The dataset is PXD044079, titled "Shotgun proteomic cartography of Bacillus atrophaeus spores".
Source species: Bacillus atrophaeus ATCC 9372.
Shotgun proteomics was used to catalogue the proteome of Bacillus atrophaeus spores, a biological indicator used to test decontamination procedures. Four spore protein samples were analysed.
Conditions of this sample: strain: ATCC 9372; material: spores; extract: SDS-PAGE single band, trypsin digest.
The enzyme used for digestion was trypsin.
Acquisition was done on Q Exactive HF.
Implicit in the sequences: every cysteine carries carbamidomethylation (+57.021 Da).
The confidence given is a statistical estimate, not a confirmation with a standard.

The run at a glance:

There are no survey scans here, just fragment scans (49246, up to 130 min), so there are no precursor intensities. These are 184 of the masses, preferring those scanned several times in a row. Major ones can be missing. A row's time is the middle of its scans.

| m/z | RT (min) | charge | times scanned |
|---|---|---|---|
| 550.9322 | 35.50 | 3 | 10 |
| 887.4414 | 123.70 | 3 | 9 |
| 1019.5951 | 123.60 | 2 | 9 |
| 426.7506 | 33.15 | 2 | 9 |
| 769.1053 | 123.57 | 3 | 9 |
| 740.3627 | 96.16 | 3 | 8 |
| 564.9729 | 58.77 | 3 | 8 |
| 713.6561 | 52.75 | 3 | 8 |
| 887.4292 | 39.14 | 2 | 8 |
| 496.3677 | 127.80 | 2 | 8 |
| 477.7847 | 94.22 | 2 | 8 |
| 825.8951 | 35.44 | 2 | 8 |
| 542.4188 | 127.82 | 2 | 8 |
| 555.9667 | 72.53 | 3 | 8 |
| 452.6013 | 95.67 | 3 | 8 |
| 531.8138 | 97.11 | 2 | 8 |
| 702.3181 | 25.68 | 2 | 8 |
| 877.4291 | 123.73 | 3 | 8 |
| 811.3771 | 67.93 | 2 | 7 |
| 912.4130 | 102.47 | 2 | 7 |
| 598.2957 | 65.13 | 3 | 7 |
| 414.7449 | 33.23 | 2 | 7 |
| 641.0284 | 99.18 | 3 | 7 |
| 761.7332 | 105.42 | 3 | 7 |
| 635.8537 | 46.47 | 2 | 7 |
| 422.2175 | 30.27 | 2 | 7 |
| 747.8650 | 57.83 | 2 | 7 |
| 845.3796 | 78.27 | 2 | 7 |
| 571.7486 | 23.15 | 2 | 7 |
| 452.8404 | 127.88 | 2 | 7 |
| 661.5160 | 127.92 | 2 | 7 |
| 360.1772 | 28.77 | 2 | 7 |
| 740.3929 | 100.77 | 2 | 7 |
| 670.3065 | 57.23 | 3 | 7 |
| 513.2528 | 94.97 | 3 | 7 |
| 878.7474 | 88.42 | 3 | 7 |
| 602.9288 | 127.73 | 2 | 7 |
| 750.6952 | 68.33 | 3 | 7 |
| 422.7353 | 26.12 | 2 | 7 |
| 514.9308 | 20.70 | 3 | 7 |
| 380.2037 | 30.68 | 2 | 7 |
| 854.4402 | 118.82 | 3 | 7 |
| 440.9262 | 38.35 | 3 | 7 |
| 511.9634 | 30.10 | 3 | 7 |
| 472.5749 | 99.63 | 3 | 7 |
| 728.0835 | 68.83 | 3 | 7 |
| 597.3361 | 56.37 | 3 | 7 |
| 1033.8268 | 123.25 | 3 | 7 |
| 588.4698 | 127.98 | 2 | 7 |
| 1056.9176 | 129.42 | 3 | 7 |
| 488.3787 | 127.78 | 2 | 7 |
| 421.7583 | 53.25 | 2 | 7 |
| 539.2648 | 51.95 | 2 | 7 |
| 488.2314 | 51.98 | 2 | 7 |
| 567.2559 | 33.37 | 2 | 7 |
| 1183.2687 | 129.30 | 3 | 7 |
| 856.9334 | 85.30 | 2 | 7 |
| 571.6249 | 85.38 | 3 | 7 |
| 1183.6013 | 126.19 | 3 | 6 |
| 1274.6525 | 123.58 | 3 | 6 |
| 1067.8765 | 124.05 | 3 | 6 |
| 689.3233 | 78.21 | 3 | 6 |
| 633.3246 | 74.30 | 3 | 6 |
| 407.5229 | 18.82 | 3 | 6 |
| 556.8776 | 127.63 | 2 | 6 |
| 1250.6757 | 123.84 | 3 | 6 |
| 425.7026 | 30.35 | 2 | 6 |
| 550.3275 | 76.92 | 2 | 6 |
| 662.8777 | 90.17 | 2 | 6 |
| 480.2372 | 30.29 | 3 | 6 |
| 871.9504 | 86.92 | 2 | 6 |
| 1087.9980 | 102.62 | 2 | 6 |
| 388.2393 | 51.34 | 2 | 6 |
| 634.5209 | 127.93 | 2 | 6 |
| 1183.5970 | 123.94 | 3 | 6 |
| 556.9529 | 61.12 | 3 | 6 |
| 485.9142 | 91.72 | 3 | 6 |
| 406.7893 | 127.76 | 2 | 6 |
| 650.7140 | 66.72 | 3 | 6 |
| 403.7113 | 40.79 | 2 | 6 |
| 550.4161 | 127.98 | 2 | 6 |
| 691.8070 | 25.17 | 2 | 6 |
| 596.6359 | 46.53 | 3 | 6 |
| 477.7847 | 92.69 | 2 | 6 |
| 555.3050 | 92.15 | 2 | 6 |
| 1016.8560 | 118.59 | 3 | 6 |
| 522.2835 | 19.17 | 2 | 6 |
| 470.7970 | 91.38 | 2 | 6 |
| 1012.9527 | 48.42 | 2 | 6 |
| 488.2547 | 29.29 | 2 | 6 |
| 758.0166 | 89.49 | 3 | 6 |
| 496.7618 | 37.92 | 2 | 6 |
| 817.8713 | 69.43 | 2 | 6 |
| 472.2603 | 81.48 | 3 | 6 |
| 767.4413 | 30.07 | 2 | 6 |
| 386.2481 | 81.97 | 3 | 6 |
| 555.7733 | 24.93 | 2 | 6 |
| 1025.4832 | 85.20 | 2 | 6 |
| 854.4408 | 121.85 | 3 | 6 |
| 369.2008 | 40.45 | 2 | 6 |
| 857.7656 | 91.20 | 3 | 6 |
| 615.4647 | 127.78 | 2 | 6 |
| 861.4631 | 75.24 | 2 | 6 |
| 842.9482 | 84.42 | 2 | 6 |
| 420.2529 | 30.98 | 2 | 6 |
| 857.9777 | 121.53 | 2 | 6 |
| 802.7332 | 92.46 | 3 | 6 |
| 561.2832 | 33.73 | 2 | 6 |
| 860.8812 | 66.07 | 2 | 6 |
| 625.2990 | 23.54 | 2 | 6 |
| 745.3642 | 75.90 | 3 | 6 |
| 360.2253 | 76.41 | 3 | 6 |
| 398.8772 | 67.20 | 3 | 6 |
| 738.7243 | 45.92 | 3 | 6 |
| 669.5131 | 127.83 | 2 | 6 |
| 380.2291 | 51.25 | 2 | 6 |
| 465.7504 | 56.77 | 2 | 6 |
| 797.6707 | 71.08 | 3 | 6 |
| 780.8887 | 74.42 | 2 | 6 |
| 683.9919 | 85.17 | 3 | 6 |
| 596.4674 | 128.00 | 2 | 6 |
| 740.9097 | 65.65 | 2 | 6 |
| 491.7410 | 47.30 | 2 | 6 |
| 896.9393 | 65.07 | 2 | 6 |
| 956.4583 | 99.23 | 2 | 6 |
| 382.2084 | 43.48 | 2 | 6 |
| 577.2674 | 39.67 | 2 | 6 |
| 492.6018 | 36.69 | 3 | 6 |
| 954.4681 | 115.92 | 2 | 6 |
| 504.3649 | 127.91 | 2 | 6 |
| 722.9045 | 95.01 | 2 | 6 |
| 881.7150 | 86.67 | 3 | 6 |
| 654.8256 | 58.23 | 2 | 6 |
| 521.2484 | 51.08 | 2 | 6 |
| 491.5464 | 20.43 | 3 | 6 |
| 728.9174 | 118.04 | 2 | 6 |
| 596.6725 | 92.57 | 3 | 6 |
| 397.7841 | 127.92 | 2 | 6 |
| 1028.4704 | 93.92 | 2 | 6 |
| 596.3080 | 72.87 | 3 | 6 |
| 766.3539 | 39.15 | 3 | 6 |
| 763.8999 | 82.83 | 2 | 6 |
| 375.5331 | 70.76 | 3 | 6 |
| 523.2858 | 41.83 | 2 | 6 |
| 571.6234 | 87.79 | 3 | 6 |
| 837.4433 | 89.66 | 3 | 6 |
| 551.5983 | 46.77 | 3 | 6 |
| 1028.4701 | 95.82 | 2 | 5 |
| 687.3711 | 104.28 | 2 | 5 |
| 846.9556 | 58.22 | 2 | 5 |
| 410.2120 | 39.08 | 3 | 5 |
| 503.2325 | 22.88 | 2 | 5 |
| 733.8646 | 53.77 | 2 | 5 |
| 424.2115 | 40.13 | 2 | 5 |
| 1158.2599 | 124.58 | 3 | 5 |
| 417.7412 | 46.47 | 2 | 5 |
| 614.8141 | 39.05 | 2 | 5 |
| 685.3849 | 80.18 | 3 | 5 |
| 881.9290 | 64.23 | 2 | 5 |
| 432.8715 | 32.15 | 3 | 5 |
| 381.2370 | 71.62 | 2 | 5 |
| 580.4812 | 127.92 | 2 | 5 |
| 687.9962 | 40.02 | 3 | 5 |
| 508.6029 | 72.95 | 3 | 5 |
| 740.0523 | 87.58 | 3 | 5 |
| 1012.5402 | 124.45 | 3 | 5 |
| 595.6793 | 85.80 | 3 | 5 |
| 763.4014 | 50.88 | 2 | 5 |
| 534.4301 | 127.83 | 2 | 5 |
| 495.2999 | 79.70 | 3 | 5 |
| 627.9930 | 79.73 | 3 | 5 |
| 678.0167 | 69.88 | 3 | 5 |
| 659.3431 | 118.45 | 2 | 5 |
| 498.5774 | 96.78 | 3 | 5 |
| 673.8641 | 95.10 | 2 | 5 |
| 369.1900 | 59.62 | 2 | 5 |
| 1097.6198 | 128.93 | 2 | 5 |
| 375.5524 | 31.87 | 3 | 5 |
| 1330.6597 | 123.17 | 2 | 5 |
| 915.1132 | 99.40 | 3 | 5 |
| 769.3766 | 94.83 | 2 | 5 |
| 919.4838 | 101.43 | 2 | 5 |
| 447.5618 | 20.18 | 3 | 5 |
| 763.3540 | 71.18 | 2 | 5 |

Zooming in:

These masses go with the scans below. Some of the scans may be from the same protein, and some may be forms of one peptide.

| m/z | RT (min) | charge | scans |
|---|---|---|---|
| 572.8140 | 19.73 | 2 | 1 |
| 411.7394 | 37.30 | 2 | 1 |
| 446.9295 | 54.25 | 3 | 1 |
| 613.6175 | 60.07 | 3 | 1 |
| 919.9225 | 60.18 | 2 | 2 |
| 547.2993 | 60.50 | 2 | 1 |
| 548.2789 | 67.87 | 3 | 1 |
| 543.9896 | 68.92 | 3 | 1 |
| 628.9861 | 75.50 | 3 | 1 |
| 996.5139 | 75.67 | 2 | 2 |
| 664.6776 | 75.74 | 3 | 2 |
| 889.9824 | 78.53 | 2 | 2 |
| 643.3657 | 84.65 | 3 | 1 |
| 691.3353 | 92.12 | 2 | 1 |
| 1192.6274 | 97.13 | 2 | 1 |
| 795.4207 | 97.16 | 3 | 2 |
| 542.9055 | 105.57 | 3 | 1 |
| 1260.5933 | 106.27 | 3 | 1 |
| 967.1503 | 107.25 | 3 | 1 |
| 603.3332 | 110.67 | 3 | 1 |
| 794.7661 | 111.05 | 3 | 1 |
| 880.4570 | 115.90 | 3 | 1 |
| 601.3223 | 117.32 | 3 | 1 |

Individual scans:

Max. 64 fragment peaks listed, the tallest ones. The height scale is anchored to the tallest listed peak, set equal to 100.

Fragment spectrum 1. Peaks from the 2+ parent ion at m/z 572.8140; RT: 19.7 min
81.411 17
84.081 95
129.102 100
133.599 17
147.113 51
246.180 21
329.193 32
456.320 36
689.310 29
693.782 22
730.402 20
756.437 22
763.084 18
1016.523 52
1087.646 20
Best candidate: KTSNEEPLVK (fairly high, 90%)
From: Bifunctional protein PyrR (pyrR, A0ABM5LW33)
Peak identities: 129.102 y1-H2O+ | 84.081 immonium K-NH3 | 1016.523 y9+ | 147.113 y1+ | 456.320 y4+ | 689.310 b6+ | 246.180 y2+

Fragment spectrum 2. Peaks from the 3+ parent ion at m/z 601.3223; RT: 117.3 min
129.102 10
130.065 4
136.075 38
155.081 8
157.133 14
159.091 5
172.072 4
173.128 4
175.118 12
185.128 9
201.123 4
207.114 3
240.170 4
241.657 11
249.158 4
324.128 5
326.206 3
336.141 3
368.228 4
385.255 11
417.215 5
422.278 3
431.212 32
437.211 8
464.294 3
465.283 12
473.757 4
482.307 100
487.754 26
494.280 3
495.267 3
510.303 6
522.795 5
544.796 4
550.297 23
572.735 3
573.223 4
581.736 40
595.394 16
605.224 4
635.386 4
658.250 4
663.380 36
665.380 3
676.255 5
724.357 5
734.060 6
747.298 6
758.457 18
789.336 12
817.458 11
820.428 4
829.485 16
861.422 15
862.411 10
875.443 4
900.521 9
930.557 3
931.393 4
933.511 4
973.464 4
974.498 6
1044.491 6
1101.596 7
Best candidate: ALIDTCDLAAYIPPLR (high, 99%)
From: Nitric-oxide reductase (BATR1942_08365, A0ABM5LXN6)
Peak identities: 482.307 y4+ | 136.075 immonium Y | 758.457 y6+ | 595.394 y5+ | 829.485 y7+ | 157.133 a2+ | 789.336 b7+ | 175.118 y1+ | 465.283 y4-NH3+ | 241.657 y4++ | 385.255 y3+ | 185.128 b2+ | 900.521 y8+ | 1044.491 b10+ | 973.464 b9+ | 368.228 y3-NH3+ | 464.294 y4-H2O+

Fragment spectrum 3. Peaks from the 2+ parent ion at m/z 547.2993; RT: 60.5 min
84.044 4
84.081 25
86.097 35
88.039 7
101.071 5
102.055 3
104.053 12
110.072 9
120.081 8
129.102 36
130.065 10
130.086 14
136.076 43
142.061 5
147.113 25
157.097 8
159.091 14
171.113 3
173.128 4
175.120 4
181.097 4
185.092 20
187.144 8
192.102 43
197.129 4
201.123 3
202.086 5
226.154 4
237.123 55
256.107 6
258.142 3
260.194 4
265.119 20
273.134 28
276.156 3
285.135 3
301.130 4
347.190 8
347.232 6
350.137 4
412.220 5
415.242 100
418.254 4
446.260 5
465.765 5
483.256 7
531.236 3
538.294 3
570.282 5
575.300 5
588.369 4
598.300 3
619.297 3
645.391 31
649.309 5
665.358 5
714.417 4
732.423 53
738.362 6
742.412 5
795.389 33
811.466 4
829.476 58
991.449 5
Best candidate: YTPSGGLASLK (high, 99%)
From: Aminotransferase (BATR1942_09045, A0ABM5LXR9)
Peak identities: 415.242 y9++ | 829.476 y9+ | 237.123 a2+ | 732.423 y8+ | 136.076 immonium Y | 129.102 y1-H2O+ | 86.097 immonium L/I | 645.391 y7+ | 84.081 immonium K-NH3 | 147.113 y1+ | 265.119 b2+ | 185.092 internal PS | 130.086 y1-NH3+ | 157.097 internal PS-CO | 483.256 internal PSGGLA | 347.232 y3+ | 465.765 y10++ | 412.220 internal PSGGL | 260.194 y2+ | 714.417 y8-H2O+ | 811.466 y9-H2O+ | 588.369 y6+ | 173.128 internal SL-CO | 201.123 internal SL | 171.113 internal GL | 538.294 prec-H2O++
Likely co-fragmented peptide: NWGYEVAEK (2+), giving 276.156 y2+ | 301.130 b2+ | 347.190 y3+ | 446.260 y4+ | 575.300 y5+ | 738.362 y6+ | 795.389 y7+

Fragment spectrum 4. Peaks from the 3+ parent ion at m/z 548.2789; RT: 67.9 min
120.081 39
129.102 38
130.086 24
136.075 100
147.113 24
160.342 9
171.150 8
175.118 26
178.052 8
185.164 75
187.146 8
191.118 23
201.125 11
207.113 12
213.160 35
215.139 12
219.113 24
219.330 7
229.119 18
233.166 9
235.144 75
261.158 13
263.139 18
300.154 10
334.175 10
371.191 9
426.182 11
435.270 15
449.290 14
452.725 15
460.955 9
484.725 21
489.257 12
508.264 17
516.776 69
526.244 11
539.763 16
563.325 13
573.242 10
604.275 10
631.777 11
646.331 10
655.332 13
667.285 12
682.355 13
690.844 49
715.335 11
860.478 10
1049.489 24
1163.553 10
Best candidate: YVAFLDSDDRWKK (fairly high, 90%)
From: Glycosyltransferase (BATR1942_15670, A0ABM5M1Z1)
Peak identities: 136.075 immonium Y | 235.144 a2+ | 690.844 y11++ | 120.081 immonium F | 129.102 y1-H2O+ | 130.086 y1-NH3+ | 147.113 y1+ | 1049.489 y8+ | 263.139 b2+ | 655.332 y10++ | 334.175 b3+ | 646.331 y10-H2O++ | 573.242 internal DDRW

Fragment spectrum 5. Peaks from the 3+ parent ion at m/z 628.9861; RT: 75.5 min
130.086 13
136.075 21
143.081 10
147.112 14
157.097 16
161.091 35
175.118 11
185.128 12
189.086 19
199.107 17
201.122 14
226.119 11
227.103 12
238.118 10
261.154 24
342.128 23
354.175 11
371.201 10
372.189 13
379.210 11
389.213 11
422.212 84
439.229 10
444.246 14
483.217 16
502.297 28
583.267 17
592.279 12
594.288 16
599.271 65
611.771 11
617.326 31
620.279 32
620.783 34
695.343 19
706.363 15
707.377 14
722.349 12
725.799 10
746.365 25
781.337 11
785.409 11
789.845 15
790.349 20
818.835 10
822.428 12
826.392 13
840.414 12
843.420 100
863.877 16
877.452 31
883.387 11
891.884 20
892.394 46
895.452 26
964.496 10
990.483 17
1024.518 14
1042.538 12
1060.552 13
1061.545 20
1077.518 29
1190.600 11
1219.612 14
Best candidate: TSQLQHLSFPEDIQNK (high, 99%)
From: Nitric-oxide reductase (BATR1942_08365, A0ABM5LXN6)
Peak identities: 843.420 y7+ | 422.212 y7++ | 161.091 a2+ | 617.326 y5+ | 877.452 b8-H2O+ | 1077.518 y9+ | 502.297 y4+ | 895.452 b8+ | 746.365 y6+ | 261.154 y2+ | 342.128 internal PED | 189.086 b2+ | 695.343 b6+ | 199.107 internal PE-CO | 990.483 y8+ | 583.267 internal PEDIQ | 201.122 internal LS | 147.112 y1+ | 1024.518 b9-H2O+ | 372.189 y3-NH3+ | 130.086 y1-NH3+ | 826.392 y7-NH3+ | 227.103 internal PE | 840.414 y14-NH3++ | 1042.538 b9+ | 1190.600 y10+ | 379.210 internal LQH | 389.213 y3+ | 371.201 y3-H2O+ | 439.229 b8-H2O++

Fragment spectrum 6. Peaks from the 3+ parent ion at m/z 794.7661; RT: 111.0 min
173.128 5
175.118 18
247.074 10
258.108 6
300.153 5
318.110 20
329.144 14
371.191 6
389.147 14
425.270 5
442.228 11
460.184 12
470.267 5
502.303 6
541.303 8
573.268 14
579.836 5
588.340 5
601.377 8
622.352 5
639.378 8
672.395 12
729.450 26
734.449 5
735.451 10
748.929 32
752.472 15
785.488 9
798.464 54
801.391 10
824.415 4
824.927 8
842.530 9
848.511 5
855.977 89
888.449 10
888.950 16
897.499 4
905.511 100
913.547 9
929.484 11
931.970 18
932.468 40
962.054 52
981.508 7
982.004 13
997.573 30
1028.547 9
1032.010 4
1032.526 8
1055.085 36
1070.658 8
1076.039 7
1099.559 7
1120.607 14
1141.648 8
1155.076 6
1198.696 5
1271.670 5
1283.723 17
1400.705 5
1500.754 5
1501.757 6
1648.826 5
Best candidate: AAMDALVDVGRPSSVQLAVLVDR (high, 99%)
From: Bifunctional protein PyrR (pyrR, A0ABM5LW33)
Peak identities: 905.511 y17++ | 855.977 y16++ | 798.464 y15++ | 962.054 y18++ | 1055.085 y20++ | 748.929 y14++ | 997.573 y19++ | 318.110 internal AMD | 175.118 y1+ | 1283.723 y12+ | 389.147 b4+ | 1120.607 y21++ | 573.268 b6+ | 460.184 b5+ | 672.395 y6+ | 247.074 internal MD | 785.488 y7+ | 913.547 y8+ | 1099.559 b11+ | 371.191 internal VDVG | 502.303 y4+ | 300.153 internal DAL

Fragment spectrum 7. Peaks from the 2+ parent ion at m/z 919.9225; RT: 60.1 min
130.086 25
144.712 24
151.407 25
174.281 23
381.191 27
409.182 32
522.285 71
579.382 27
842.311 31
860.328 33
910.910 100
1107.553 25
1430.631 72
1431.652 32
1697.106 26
Best candidate: EAAHSCGFKDVDEFVK (low, 60%); else anything else (low, 40%)
From: Aminotransferase (BATR1942_09045, A0ABM5LXR9), if the peptide is right
Peak identities: 910.910 prec-H2O++ | 522.285 y4+ | 860.328 b8+ | 409.182 b4+ | 842.311 b8-H2O+ | 381.191 a4+ | 130.086 y1-NH3+

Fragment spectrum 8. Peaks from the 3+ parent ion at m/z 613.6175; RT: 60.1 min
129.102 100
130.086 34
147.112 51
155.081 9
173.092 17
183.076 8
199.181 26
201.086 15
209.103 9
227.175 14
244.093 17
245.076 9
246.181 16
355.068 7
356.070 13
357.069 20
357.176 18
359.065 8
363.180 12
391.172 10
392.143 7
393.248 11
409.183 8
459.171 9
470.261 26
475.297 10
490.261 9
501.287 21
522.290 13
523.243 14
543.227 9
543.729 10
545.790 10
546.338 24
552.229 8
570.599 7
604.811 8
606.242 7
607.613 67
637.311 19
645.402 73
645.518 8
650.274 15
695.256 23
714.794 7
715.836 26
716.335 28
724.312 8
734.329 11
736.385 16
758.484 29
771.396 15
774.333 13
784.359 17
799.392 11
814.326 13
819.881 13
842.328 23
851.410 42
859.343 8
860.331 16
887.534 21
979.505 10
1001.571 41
Best candidate: EAAHSCGFKDVDEFVK (high, 99%)
From: Aminotransferase (BATR1942_09045, A0ABM5LXR9)
Peak identities: 129.102 y1-H2O+ | 607.613 prec-H2O+++ | 147.112 y1+ | 851.410 y7+ | 130.086 y1-NH3+ | 716.335 y12++ isotope | 715.836 y12++ | 695.256 b7-H2O+ | 842.328 b8-H2O+ | 637.311 y5+ | 173.092 a2+ | 784.359 y13++ | 246.181 y2+ | 860.331 b8+ | 736.385 y6+ | 201.086 b2+ | 650.274 b12-H2O++ | 523.243 y13+++ | 522.290 y4+ | 819.881 y14++ | 393.248 y3+ | 979.505 y8+ | 391.172 b4-H2O+ | 543.729 b10-H2O++ isotope | 209.103 internal AH | 490.261 y8++ | 543.227 b10-H2O++ | 459.171 internal DVDE | 245.076 internal DE | 409.183 b4+ | 183.076 b2-H2O+ | 552.229 b10++ | 392.143 internal DEF | 714.794 b13-H2O++ | 570.599 y15+++
Likely co-fragmented peptide: LLNEIVATARK (2+), giving 227.175 b2+ | 470.261 b4+ | 475.297 y4+ | 546.338 y5+ | 645.402 y6+ | 758.484 y7+ | 1001.571 y9+

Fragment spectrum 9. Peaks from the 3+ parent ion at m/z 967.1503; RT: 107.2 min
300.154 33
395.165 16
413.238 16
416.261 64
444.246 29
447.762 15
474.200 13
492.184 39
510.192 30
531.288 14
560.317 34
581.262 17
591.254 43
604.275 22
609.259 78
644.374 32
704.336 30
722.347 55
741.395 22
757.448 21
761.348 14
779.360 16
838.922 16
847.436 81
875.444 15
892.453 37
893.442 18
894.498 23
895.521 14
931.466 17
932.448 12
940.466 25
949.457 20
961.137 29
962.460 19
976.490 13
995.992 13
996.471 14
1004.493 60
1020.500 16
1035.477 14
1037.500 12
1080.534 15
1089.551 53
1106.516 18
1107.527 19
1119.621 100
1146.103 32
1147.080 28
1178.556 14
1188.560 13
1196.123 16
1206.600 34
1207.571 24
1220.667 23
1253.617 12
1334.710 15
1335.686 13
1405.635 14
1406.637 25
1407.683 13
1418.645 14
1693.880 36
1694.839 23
Best candidate: EAGHDVIGLGAGEPDFNTPQHIIDAAVR (high, 99%)
From: Aminotransferase (BATR1942_09045, A0ABM5LXR9)
Peak identities: 1119.621 y10+ | 847.436 y15++ | 609.259 b6+ | 416.261 y4+ | 1004.493 y19++ | 722.347 b7+ | 1089.551 y21++ | 591.254 b6-H2O+ | 492.184 b5-H2O+ | 892.453 b9+ | 1693.880 y15+ | 560.317 y10++ | 300.154 internal IDA | 644.374 y6+ | 1146.103 y22++ | 704.336 b7-H2O+ | 510.192 b5+ | 961.137 prec-H2O+++ | 940.466 y17++ | 894.498 y8+ | 1220.667 y11+ | 741.395 y13++ | 757.448 y7+ | 949.457 b10+ | 931.466 b10-H2O+ | 581.262 a6+ | 413.238 internal IIDA | 395.165 b4+ | 779.360 b8+ | 838.922 y15-NH3++ | 1020.500 b11+ | 1334.710 y12+ | 447.762 y8++ | 1080.534 y21-H2O++ | 531.288 y5+ | 761.348 b8-H2O+ | 1418.645 b15+ | 1188.560 b13-H2O+ | 995.992 y19-NH3++ | 474.200 internal PDFN

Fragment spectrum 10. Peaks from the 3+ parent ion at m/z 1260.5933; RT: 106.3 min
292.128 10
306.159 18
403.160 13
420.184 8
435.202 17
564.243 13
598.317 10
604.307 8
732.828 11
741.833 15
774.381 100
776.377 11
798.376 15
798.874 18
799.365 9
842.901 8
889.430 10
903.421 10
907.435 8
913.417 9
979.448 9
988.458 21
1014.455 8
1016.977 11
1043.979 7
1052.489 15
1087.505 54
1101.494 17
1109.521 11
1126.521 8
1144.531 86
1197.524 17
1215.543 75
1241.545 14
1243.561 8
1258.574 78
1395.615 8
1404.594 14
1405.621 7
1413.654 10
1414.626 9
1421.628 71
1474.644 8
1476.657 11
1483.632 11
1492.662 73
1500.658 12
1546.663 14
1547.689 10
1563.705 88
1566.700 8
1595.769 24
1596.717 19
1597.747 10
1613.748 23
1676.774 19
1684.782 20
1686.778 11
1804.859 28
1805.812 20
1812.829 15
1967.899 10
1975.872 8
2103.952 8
Best candidate: AMTNLASHSTSNPTSIAQYGAIAAYNGPSEPLEEMR (high, 99%)
From: Aminotransferase (BATR1942_09045, A0ABM5LXR9)
Peak identities: 774.381 y6+ | 1563.705 y14+ | 1144.531 y10+ | 1258.574 y11+ | 1215.543 b12+ | 1492.662 y13+ | 1421.628 y12+ | 1087.505 y9+ | 1804.859 y17+ | 1595.769 b16-H2O+ | 1613.748 b16+ | 988.458 b19++ | 1684.782 b17+ | 1596.717 b16-NH3+ | 1676.774 y15+ | 798.874 b16-NH3++ | 306.159 y2+ | 1197.524 b12-H2O+ | 435.202 y3+ | 1101.494 b11+ | 1052.489 b21++ | 798.376 b16-H2O++ | 1812.829 b18+ | 741.833 b15-H2O++ | 1404.594 y12-NH3+ | 1241.545 y11-NH3+ | 1546.663 y14-NH3+ | 564.243 y4+ | 1500.658 b15+ | 1016.977 b20++ | 1483.632 b15-NH3+ | 1413.654 b14+ | 598.317 internal PTSIAQ | 903.421 y7+ | 1967.899 y18+ | 292.128 internal QY | 979.448 b19-H2O++ | 913.417 b9+ | 1395.615 b14-H2O+ | 2103.952 b21+ | 1126.521 y10-H2O+ | 1474.644 y13-H2O+ | 842.901 b17++ | 1014.455 b10+ | 420.184 internal AQYG | 1043.979 b21-NH3++

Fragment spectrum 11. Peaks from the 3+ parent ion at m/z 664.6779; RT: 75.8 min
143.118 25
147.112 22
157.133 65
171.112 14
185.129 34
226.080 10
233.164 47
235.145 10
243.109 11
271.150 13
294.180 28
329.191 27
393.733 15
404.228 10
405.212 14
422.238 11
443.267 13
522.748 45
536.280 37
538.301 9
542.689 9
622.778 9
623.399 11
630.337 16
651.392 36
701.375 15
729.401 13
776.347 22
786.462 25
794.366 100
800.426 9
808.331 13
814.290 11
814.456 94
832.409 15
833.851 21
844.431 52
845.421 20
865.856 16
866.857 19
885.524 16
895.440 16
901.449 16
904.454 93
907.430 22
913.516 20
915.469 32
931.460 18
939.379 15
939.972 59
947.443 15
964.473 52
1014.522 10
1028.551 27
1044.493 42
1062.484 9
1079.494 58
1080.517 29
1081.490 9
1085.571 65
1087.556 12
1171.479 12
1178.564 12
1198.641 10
Best candidate: LAGGRPVYVDGLEENQFK (high, 99%)
From: Aminotransferase (BATR1942_09045, A0ABM5LXR9)
Peak identities: 794.366 y6+ | 814.456 b8+ | 904.454 y16++ | 1085.571 b11+ | 157.133 a2+ | 939.972 y17++ | 1079.494 y9+ | 964.473 y8+ | 536.280 y4+ | 651.392 b7+ | 185.129 b2+ | 294.180 y2+ | 1028.551 b10+ | 786.462 a8+ | 143.118 internal GL-CO | 776.347 y6-H2O+ | 147.112 y1+ | 913.516 b9+ | 931.460 y17-NH3++ | 895.440 y16-H2O++ | 885.524 a9+ | 947.443 y8-NH3+ | 405.212 y3-NH3+ | 171.112 internal GL | 271.150 internal GGR | 1178.564 y10+ | 243.109 internal NQ | 623.399 a7+ | 422.238 y3+ | 404.228 y3-H2O+

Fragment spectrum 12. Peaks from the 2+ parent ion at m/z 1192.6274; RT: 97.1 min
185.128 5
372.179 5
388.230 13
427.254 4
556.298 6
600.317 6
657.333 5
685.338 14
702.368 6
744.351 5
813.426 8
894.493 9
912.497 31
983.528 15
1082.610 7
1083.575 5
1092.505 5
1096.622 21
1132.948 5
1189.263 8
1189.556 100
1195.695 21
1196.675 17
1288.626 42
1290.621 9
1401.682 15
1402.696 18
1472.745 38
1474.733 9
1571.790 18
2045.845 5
Best candidate: ALLEEEKVAIVPGSGFGSPDNVR (high, 99%)
From: Aminotransferase (BATR1942_09045, A0ABM5LXR9)
Peak identities: 1189.556 y12+ | 1288.626 y13+ | 1472.745 y15+ | 912.497 b8+ | 1096.622 b10+ | 1195.695 b11+ | 685.338 b6+ | 388.230 y3+ | 894.493 b8-H2O+ | 813.426 b7+ | 556.298 b5+ | 185.128 b2+ | 1092.505 y11+ | 372.179 internal LEE | 427.254 b4+

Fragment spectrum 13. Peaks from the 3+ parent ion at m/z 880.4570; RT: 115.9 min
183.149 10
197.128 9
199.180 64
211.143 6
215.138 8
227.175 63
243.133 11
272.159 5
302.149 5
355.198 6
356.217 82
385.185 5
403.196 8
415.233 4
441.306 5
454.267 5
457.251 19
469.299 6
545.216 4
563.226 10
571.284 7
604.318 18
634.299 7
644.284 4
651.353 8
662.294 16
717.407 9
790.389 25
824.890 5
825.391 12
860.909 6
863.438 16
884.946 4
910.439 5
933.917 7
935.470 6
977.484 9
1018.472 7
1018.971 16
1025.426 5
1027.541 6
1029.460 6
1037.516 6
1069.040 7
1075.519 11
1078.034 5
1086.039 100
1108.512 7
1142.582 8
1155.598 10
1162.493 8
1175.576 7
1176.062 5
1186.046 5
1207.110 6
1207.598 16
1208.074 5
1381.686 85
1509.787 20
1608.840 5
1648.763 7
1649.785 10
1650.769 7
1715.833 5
Best candidate: LIEIPGFTCVKPEGAFYLFPNAR (fairly high, 90%)
From: Aminotransferase (BATR1942_09045, A0ABM5LXR9)
Peak identities: 1086.039 y19++ | 1381.686 y12+ | 356.217 b3+ | 199.180 a2+ | 227.175 b2+ | 1509.787 y13+ | 457.251 y4+ | 604.318 y5+ | 662.294 internal PGFTCV | 863.438 y7-NH3+ | 243.133 internal IE | 563.226 internal PGFTC | 1155.598 y10+ | 183.149 internal IP-CO | 717.407 y6+ | 215.138 internal IE-CO | 1142.582 y20++ | 403.196 internal PGFT | 634.299 y11-NH3++ | 1037.516 y18++ | 1207.110 y21++ | 355.198 internal KPE | 935.470 y16++ | 211.143 internal IP | 469.299 b4+ | 1027.541 y8+ | 454.267 internal VKPE | 441.306 a4+ | 1608.840 y14+ | 302.149 internal PGF | 415.233 internal IPGF | 884.946 y15++

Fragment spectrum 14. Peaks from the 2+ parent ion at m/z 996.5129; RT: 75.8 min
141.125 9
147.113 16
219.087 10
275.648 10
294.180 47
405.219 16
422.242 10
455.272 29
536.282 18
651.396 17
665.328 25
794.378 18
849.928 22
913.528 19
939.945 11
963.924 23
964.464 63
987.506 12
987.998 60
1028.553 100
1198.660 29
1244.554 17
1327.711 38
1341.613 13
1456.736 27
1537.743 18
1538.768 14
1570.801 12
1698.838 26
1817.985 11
Same neutral mass as scan 11, at another charge and at about the same time. The peaks in common include that scan's b9+, b10+, y1+, y2+, y3+, y4+, y6+ and y8+.
Best candidate: LAGGRPVYVDGLEENQFK (high, 99%)
From: Aminotransferase (BATR1942_09045, A0ABM5LXR9)
Peak identities: 1028.553 b10+ | 964.464 y8+ | 987.998 prec-NH3++ | 294.180 y2+ | 1327.711 b13+ | 1198.660 b12+ | 455.272 b5+ | 1456.736 b14+ | 1698.838 b16+ | 665.328 y5+ | 849.928 b16++ | 913.528 b9+ | 1537.743 y13+ | 536.282 y4+ | 794.378 y6+ | 651.396 b7+ | 405.219 y3-NH3+ | 147.113 y1+ | 1341.613 y11+ | 987.506 prec-H2O++ | 1570.801 b15+ | 422.242 y3+

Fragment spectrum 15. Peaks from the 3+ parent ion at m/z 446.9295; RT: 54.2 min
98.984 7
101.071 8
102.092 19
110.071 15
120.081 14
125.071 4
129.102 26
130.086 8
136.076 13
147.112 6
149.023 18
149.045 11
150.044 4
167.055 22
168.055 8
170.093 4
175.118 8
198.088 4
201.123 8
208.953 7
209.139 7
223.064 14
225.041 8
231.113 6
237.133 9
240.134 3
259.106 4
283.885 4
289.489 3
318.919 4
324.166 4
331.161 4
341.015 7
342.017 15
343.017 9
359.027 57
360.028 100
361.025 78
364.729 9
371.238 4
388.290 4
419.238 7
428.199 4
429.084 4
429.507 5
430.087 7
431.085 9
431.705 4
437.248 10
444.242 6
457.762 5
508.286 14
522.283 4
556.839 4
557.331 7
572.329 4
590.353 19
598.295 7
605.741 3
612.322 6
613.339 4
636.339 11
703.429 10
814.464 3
Best candidate: HVSIAQLSDKLK (high, 99%)
From: Aminotransferase (BATR1942_09045, A0ABM5LXR9)
Peak identities: 129.102 y1-H2O+ | 590.353 y5+ | 110.071 immonium H | 508.286 b5+ | 636.339 b6+ | 437.248 b4+ | 703.429 y6+ | 237.133 b2+ | 130.086 y1-NH3+ | 101.071 immonium Q | 209.139 a2+ | 419.238 b4-H2O+ | 147.112 y1+ | 388.290 y3+ | 572.329 y5-H2O+ | 324.166 b3+ | 814.464 y7-NH3+

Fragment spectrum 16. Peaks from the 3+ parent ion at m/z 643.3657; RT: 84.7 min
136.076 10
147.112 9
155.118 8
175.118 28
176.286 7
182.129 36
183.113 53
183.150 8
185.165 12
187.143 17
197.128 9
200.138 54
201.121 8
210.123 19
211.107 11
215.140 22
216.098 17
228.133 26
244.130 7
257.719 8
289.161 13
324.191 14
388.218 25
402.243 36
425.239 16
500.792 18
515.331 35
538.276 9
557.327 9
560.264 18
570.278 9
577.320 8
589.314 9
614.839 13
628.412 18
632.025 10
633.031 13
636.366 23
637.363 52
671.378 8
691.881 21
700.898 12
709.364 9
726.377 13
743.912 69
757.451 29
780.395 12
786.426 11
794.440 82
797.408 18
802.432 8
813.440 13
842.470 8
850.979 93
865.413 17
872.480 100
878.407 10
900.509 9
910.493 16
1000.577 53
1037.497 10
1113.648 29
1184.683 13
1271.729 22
Best candidate: QVLTSQSALKDELLINR (high, 99%)
From: Nitric-oxide reductase (BATR1942_08365, A0ABM5LXN6)
Peak identities: 872.480 y7+ | 850.979 y15++ | 794.440 y14++ | 743.912 y13++ | 200.138 a2+ | 1000.577 y8+ | 637.363 prec-H2O+++ | 402.243 y3+ | 515.331 y4+ | 757.451 y6+ | 1113.648 y9+ | 175.118 y1+ | 228.133 b2+ | 636.366 y11++ | 1271.729 y11+ | 215.140 internal LT | 691.881 y12-NH3++ | 210.123 b2-H2O+ | 797.408 b8-H2O+ | 500.792 y8++ | 628.412 y5+ | 187.143 internal LT-CO | 216.098 internal SQ | 910.493 b9-H2O+ | 425.239 b4-NH3+ | 324.191 b3-NH3+ | 289.161 y2+ | 1184.683 y10+ | 726.377 b7-H2O+ | 211.107 b2-NH3+ | 900.509 y16++ | 197.128 internal LT-H2O | 557.327 y9++ | 577.320 b11-H2O++ | 842.470 y15-NH3++ | 244.130 internal KD

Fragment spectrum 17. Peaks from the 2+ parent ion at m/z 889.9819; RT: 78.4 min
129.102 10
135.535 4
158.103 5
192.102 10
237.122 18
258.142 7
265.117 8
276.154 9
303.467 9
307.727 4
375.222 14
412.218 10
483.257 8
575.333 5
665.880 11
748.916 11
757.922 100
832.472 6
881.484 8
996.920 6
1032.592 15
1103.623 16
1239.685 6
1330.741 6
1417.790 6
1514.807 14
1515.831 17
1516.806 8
Compared with scan 3, the neutral mass is about 685.37 Da heavier. Recurring here: that scan's b2+. Moved by the same mass, divided by the ion's charge: scan 3's y1+ to 832.472 (y7+ here), y3+ to 1032.592 (y9+ here), y7+ to 1330.741 (y13+ here), y8+ to 1417.790 (y14+ here), y9++ to 757.922 (y15++ here).
Best candidate: YTPSGGLASLKESIVEK (high, 99%)
From: Aminotransferase (BATR1942_09045, A0ABM5LXR9)
Peak identities: 757.922 y15++ | 237.122 a2+ | 1103.623 y10+ | 1032.592 y9+ | 375.222 y3+ | 665.880 y13++ | 748.916 y15-H2O++ | 412.218 internal PSGGL | 129.102 y1-H2O+ | 276.154 y2+ | 265.117 b2+ | 483.257 internal PSGGLA | 258.142 y2-H2O+ | 1330.741 y13+ | 1417.790 y14+ | 832.472 y7+ | 575.333 y5+

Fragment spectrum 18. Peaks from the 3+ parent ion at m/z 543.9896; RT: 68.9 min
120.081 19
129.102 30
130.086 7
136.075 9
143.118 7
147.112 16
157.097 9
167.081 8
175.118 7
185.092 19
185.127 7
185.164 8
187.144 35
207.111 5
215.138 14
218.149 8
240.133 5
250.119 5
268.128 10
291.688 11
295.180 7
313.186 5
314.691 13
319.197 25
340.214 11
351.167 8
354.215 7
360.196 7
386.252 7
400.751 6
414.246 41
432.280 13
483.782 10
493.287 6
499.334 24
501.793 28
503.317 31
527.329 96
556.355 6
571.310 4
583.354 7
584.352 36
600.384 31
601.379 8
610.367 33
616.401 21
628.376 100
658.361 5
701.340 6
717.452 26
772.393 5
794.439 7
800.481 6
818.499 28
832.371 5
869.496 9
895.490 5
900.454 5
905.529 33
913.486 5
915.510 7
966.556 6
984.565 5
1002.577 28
Best candidate: RVSALTPSTTLAITAK (high, 99%)
From: Aminotransferase (BATR1942_09045, A0ABM5LXR9)
Peak identities: 628.376 b6+ | 527.329 b5+ | 414.246 b4+ | 187.144 internal LT-CO | 610.367 b6-H2O+ | 905.529 y9+ | 503.317 y5+ | 600.384 a6+ | 129.102 y1-H2O+ | 501.793 y10++ | 818.499 y8+ | 1002.577 y10+ | 717.452 y7+ | 319.197 y3+ | 499.334 a5+ | 616.401 y6+ | 185.092 internal PS | 120.081 b2-NH3++ | 147.112 y1+ | 215.138 internal LT | 314.691 b6++ | 432.280 y4+ | 157.097 internal PS-CO | 167.081 internal PS-H2O | 218.149 y2+ | 386.252 a4+ | 354.215 b7-H2O++ | 185.127 internal AL | 130.086 y1-NH3+ | 800.481 y8-H2O+ | 400.751 y8-H2O++ | 984.565 y10-H2O+ | 895.490 b9-H2O+ | 571.310 internal PSTTLA

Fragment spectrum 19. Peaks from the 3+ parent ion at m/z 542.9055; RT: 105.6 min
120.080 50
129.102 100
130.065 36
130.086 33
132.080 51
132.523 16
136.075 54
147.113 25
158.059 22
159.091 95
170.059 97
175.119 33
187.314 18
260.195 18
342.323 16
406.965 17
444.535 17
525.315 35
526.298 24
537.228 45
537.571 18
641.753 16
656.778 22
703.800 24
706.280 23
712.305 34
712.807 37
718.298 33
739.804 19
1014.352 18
Best candidate: unidentified

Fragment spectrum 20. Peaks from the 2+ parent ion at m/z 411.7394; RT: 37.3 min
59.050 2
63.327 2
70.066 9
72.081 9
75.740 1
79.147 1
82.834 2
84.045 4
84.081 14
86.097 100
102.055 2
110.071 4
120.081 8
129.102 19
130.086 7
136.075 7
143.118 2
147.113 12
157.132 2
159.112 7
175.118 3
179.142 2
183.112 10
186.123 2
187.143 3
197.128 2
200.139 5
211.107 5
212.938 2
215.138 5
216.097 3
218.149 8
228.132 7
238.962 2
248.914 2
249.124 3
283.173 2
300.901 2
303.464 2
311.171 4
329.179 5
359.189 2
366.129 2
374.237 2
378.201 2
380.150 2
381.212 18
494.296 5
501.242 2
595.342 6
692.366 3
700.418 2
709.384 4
Best candidate: LNTIYAK (high, 99%)
From: Aminotransferase (BATR1942_09045, A0ABM5LXR9)
Peak identities: 86.097 immonium L/I | 129.102 y1-H2O+ | 381.212 y3+ | 84.081 immonium K-NH3 | 147.113 y1+ | 218.149 y2+ | 130.086 y1-NH3+ | 228.132 b2+ | 136.075 immonium Y | 595.342 y5+ | 494.296 y4+ | 329.179 b3+ | 215.138 internal TI | 211.107 b2-NH3+ | 200.139 a2+ | 311.171 b3-H2O+ | 709.384 y6+ | 692.366 y6-NH3+ | 187.143 internal TI-CO | 216.097 internal NT | 378.201 internal TIY | 197.128 internal TI-H2O

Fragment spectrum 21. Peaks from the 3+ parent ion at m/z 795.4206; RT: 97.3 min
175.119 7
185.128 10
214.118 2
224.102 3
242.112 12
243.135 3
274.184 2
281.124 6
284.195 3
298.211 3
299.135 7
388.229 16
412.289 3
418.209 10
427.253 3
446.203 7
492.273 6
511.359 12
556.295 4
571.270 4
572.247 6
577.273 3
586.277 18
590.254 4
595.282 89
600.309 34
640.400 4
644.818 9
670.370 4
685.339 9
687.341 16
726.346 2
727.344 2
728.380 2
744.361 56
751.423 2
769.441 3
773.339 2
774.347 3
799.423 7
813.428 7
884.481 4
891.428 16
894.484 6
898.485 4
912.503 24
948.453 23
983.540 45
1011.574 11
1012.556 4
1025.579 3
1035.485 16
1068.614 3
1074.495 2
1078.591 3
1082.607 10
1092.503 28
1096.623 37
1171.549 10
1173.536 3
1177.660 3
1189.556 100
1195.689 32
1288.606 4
Same neutral mass as scan 12, at another charge and at about the same time. Shared peaks include scan 12's b6+, b7+, b8+, b10+, b11+, y3+, y11+ and y12+.
Best candidate: ALLEEEKVAIVPGSGFGSPDNVR (high, 99%)
From: Aminotransferase (BATR1942_09045, A0ABM5LXR9)
Peak identities: 1189.556 y12+ | 595.282 y12++ | 744.361 y7+ | 983.540 b9+ | 1096.623 b10+ | 600.309 y5+ | 1195.689 b11+ | 1092.503 y11+ | 912.503 b8+ | 948.453 y9+ | 586.277 y12-H2O++ | 891.428 y8+ | 687.341 y6+ | 1035.485 y10+ | 388.229 y3+ | 242.112 internal PGS | 185.128 b2+ | 1171.549 y12-H2O+ | 644.818 y13++ | 685.339 b6+ | 299.135 internal PGSG | 446.203 internal PGSGF | 175.119 y1+ | 813.428 b7+ | 894.484 b8-H2O+ | 492.273 b9++ | 556.295 b5+ | 284.195 internal VAI | 298.211 b3+ | 243.135 internal LE | 412.289 internal KVAI | 224.102 internal PGS-H2O | 427.253 b4+ | 1074.495 y11-H2O+ | 214.118 internal NV | 726.346 y7-H2O+ | 274.184 y2+

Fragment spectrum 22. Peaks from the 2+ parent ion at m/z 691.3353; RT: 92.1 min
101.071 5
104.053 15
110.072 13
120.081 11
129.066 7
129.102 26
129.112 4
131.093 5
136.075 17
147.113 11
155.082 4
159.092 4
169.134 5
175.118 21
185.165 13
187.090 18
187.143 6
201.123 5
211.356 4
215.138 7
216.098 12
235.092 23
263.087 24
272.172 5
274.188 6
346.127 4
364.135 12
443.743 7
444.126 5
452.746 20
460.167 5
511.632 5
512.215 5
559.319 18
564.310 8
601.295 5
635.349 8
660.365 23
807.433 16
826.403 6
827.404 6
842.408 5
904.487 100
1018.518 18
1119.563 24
Best candidate: MMTNPFTGEVVR (high, 99%)
From: Nitric-oxide reductase (BATR1942_08365, A0ABM5LXN6)
Peak identities: 904.487 y8+ | 263.087 b2+ | 1119.563 y10+ | 235.092 a2+ | 660.365 y6+ | 175.118 y1+ | 452.746 y8++ | 1018.518 y9+ | 559.319 y5+ | 807.433 y7+ | 104.053 immonium M | 216.098 internal TN | 364.135 b3+ | 120.081 immonium F | 443.743 y8-H2O++ | 274.188 y2+ | 460.167 b4-H2O+ | 346.127 b3-H2O+ | 129.112 immonium R

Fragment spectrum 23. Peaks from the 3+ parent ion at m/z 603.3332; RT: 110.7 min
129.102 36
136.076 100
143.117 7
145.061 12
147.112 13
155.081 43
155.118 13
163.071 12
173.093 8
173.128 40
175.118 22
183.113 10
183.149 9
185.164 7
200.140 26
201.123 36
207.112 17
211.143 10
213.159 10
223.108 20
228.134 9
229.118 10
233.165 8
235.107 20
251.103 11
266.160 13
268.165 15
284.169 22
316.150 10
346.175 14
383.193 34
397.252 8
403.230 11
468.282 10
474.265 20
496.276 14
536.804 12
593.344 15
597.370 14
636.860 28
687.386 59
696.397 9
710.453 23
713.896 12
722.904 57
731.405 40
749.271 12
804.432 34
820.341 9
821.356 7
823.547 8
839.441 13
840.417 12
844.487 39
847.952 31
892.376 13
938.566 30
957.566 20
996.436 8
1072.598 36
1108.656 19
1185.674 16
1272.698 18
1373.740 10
Best candidate: LSYATSLDLLEKAVER (high, 99%)
From: Aminotransferase (BATR1942_09045, A0ABM5LXR9)
Peak identities: 136.076 immonium Y | 687.386 y12++ | 722.904 y13++ | 155.081 internal AT-H2O | 173.128 a2+ | 731.405 y6+ | 844.487 y7+ | 1072.598 y9+ | 201.123 b2+ | 804.432 y14++ | 847.952 y15++ | 636.860 y11++ | 200.140 internal KA | 175.118 y1+ | 223.108 internal SY-CO | 235.107 internal YA | 474.265 y4+ | 957.566 y8+ | 1272.698 y11+ | 207.112 internal YA-CO | 1185.674 y10+ | 593.344 y10++ | 346.175 b3-H2O+ | 839.441 y15-NH3++ | 713.896 y13-H2O++ | 536.804 y9++ | 251.103 internal SY | 403.230 y3+ | 316.150 internal SLD | 229.118 internal LD | 183.113 b2-H2O+ | 173.093 internal AT

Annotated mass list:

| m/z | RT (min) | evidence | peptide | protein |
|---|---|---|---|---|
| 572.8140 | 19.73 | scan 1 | KTSNEEPLVK | pyrR |
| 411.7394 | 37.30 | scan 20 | LNTIYAK | Aminotransferase (A0ABM5LXR9) |
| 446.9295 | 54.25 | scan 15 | HVSIAQLSDKLK | Aminotransferase (A0ABM5LXR9) |
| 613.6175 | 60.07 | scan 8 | EAAHSCGFKDVDEFVK | Aminotransferase (A0ABM5LXR9) |
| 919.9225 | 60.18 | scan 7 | EAAHSCGFKDVDEFVK (uncertain) | Aminotransferase (A0ABM5LXR9), if the peptide is right |
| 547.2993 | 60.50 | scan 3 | YTPSGGLASLK | Aminotransferase (A0ABM5LXR9) |
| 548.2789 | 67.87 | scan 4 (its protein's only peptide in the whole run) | YVAFLDSDDRWKK | Glycosyltransferase (A0ABM5M1Z1) (rests on one peptide) |
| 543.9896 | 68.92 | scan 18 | RVSALTPSTTLAITAK | Aminotransferase (A0ABM5LXR9) |
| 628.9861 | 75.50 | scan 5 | TSQLQHLSFPEDIQNK | Nitric-oxide reductase (A0ABM5LXN6) |
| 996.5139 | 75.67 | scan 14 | LAGGRPVYVDGLEENQFK | Aminotransferase (A0ABM5LXR9) |
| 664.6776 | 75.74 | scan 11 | LAGGRPVYVDGLEENQFK | Aminotransferase (A0ABM5LXR9) |
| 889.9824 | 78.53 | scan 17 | YTPSGGLASLKESIVEK | Aminotransferase (A0ABM5LXR9) |
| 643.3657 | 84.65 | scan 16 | QVLTSQSALKDELLINR | Nitric-oxide reductase (A0ABM5LXN6) |
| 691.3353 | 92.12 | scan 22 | MMTNPFTGEVVR | Nitric-oxide reductase (A0ABM5LXN6) |
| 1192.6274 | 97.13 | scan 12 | ALLEEEKVAIVPGSGFGSPDNVR | Aminotransferase (A0ABM5LXR9) |
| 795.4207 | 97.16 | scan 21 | ALLEEEKVAIVPGSGFGSPDNVR | Aminotransferase (A0ABM5LXR9) |
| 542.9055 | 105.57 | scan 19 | unlabelled | - |
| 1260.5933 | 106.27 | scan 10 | AMTNLASHSTSNPTSIAQYGAIAAYNGPSEPLEEMR | Aminotransferase (A0ABM5LXR9) |
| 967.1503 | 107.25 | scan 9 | EAGHDVIGLGAGEPDFNTPQHIIDAAVR | Aminotransferase (A0ABM5LXR9) |
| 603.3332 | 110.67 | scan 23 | LSYATSLDLLEKAVER | Aminotransferase (A0ABM5LXR9) |
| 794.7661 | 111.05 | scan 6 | AAMDALVDVGRPSSVQLAVLVDR | pyrR |
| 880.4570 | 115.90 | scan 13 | LIEIPGFTCVKPEGAFYLFPNAR | Aminotransferase (A0ABM5LXR9) |
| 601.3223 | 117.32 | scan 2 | ALIDTCDLAAYIPPLR | Nitric-oxide reductase (A0ABM5LXN6) |

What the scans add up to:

- Scans 1 and 6: 2 peptides of Bifunctional protein PyrR (pyrR, A0ABM5LW33). These scans cover residues 79-88 and 116-138 of its 181 residues.
- Scans 2, 5, 16 and 22: 4 peptides of Nitric-oxide reductase (BATR1942_08365, A0ABM5LXN6). These scans cover residues 2-17, 156-167, 211-227 and 253-268 of its 296 residues.
- Scans 3, 8, 9, 10, 11, 12, 13, 14, 15, 17, 18, 20, 21 and 23: 12 peptides of Aminotransferase (BATR1942_09045, A0ABM5LXR9). These scans cover residues 6-21, 27-54, 63-79, 133-150, 215-226, 258-293 and 300-384 of its 393 residues. Scan 7 may belong here too.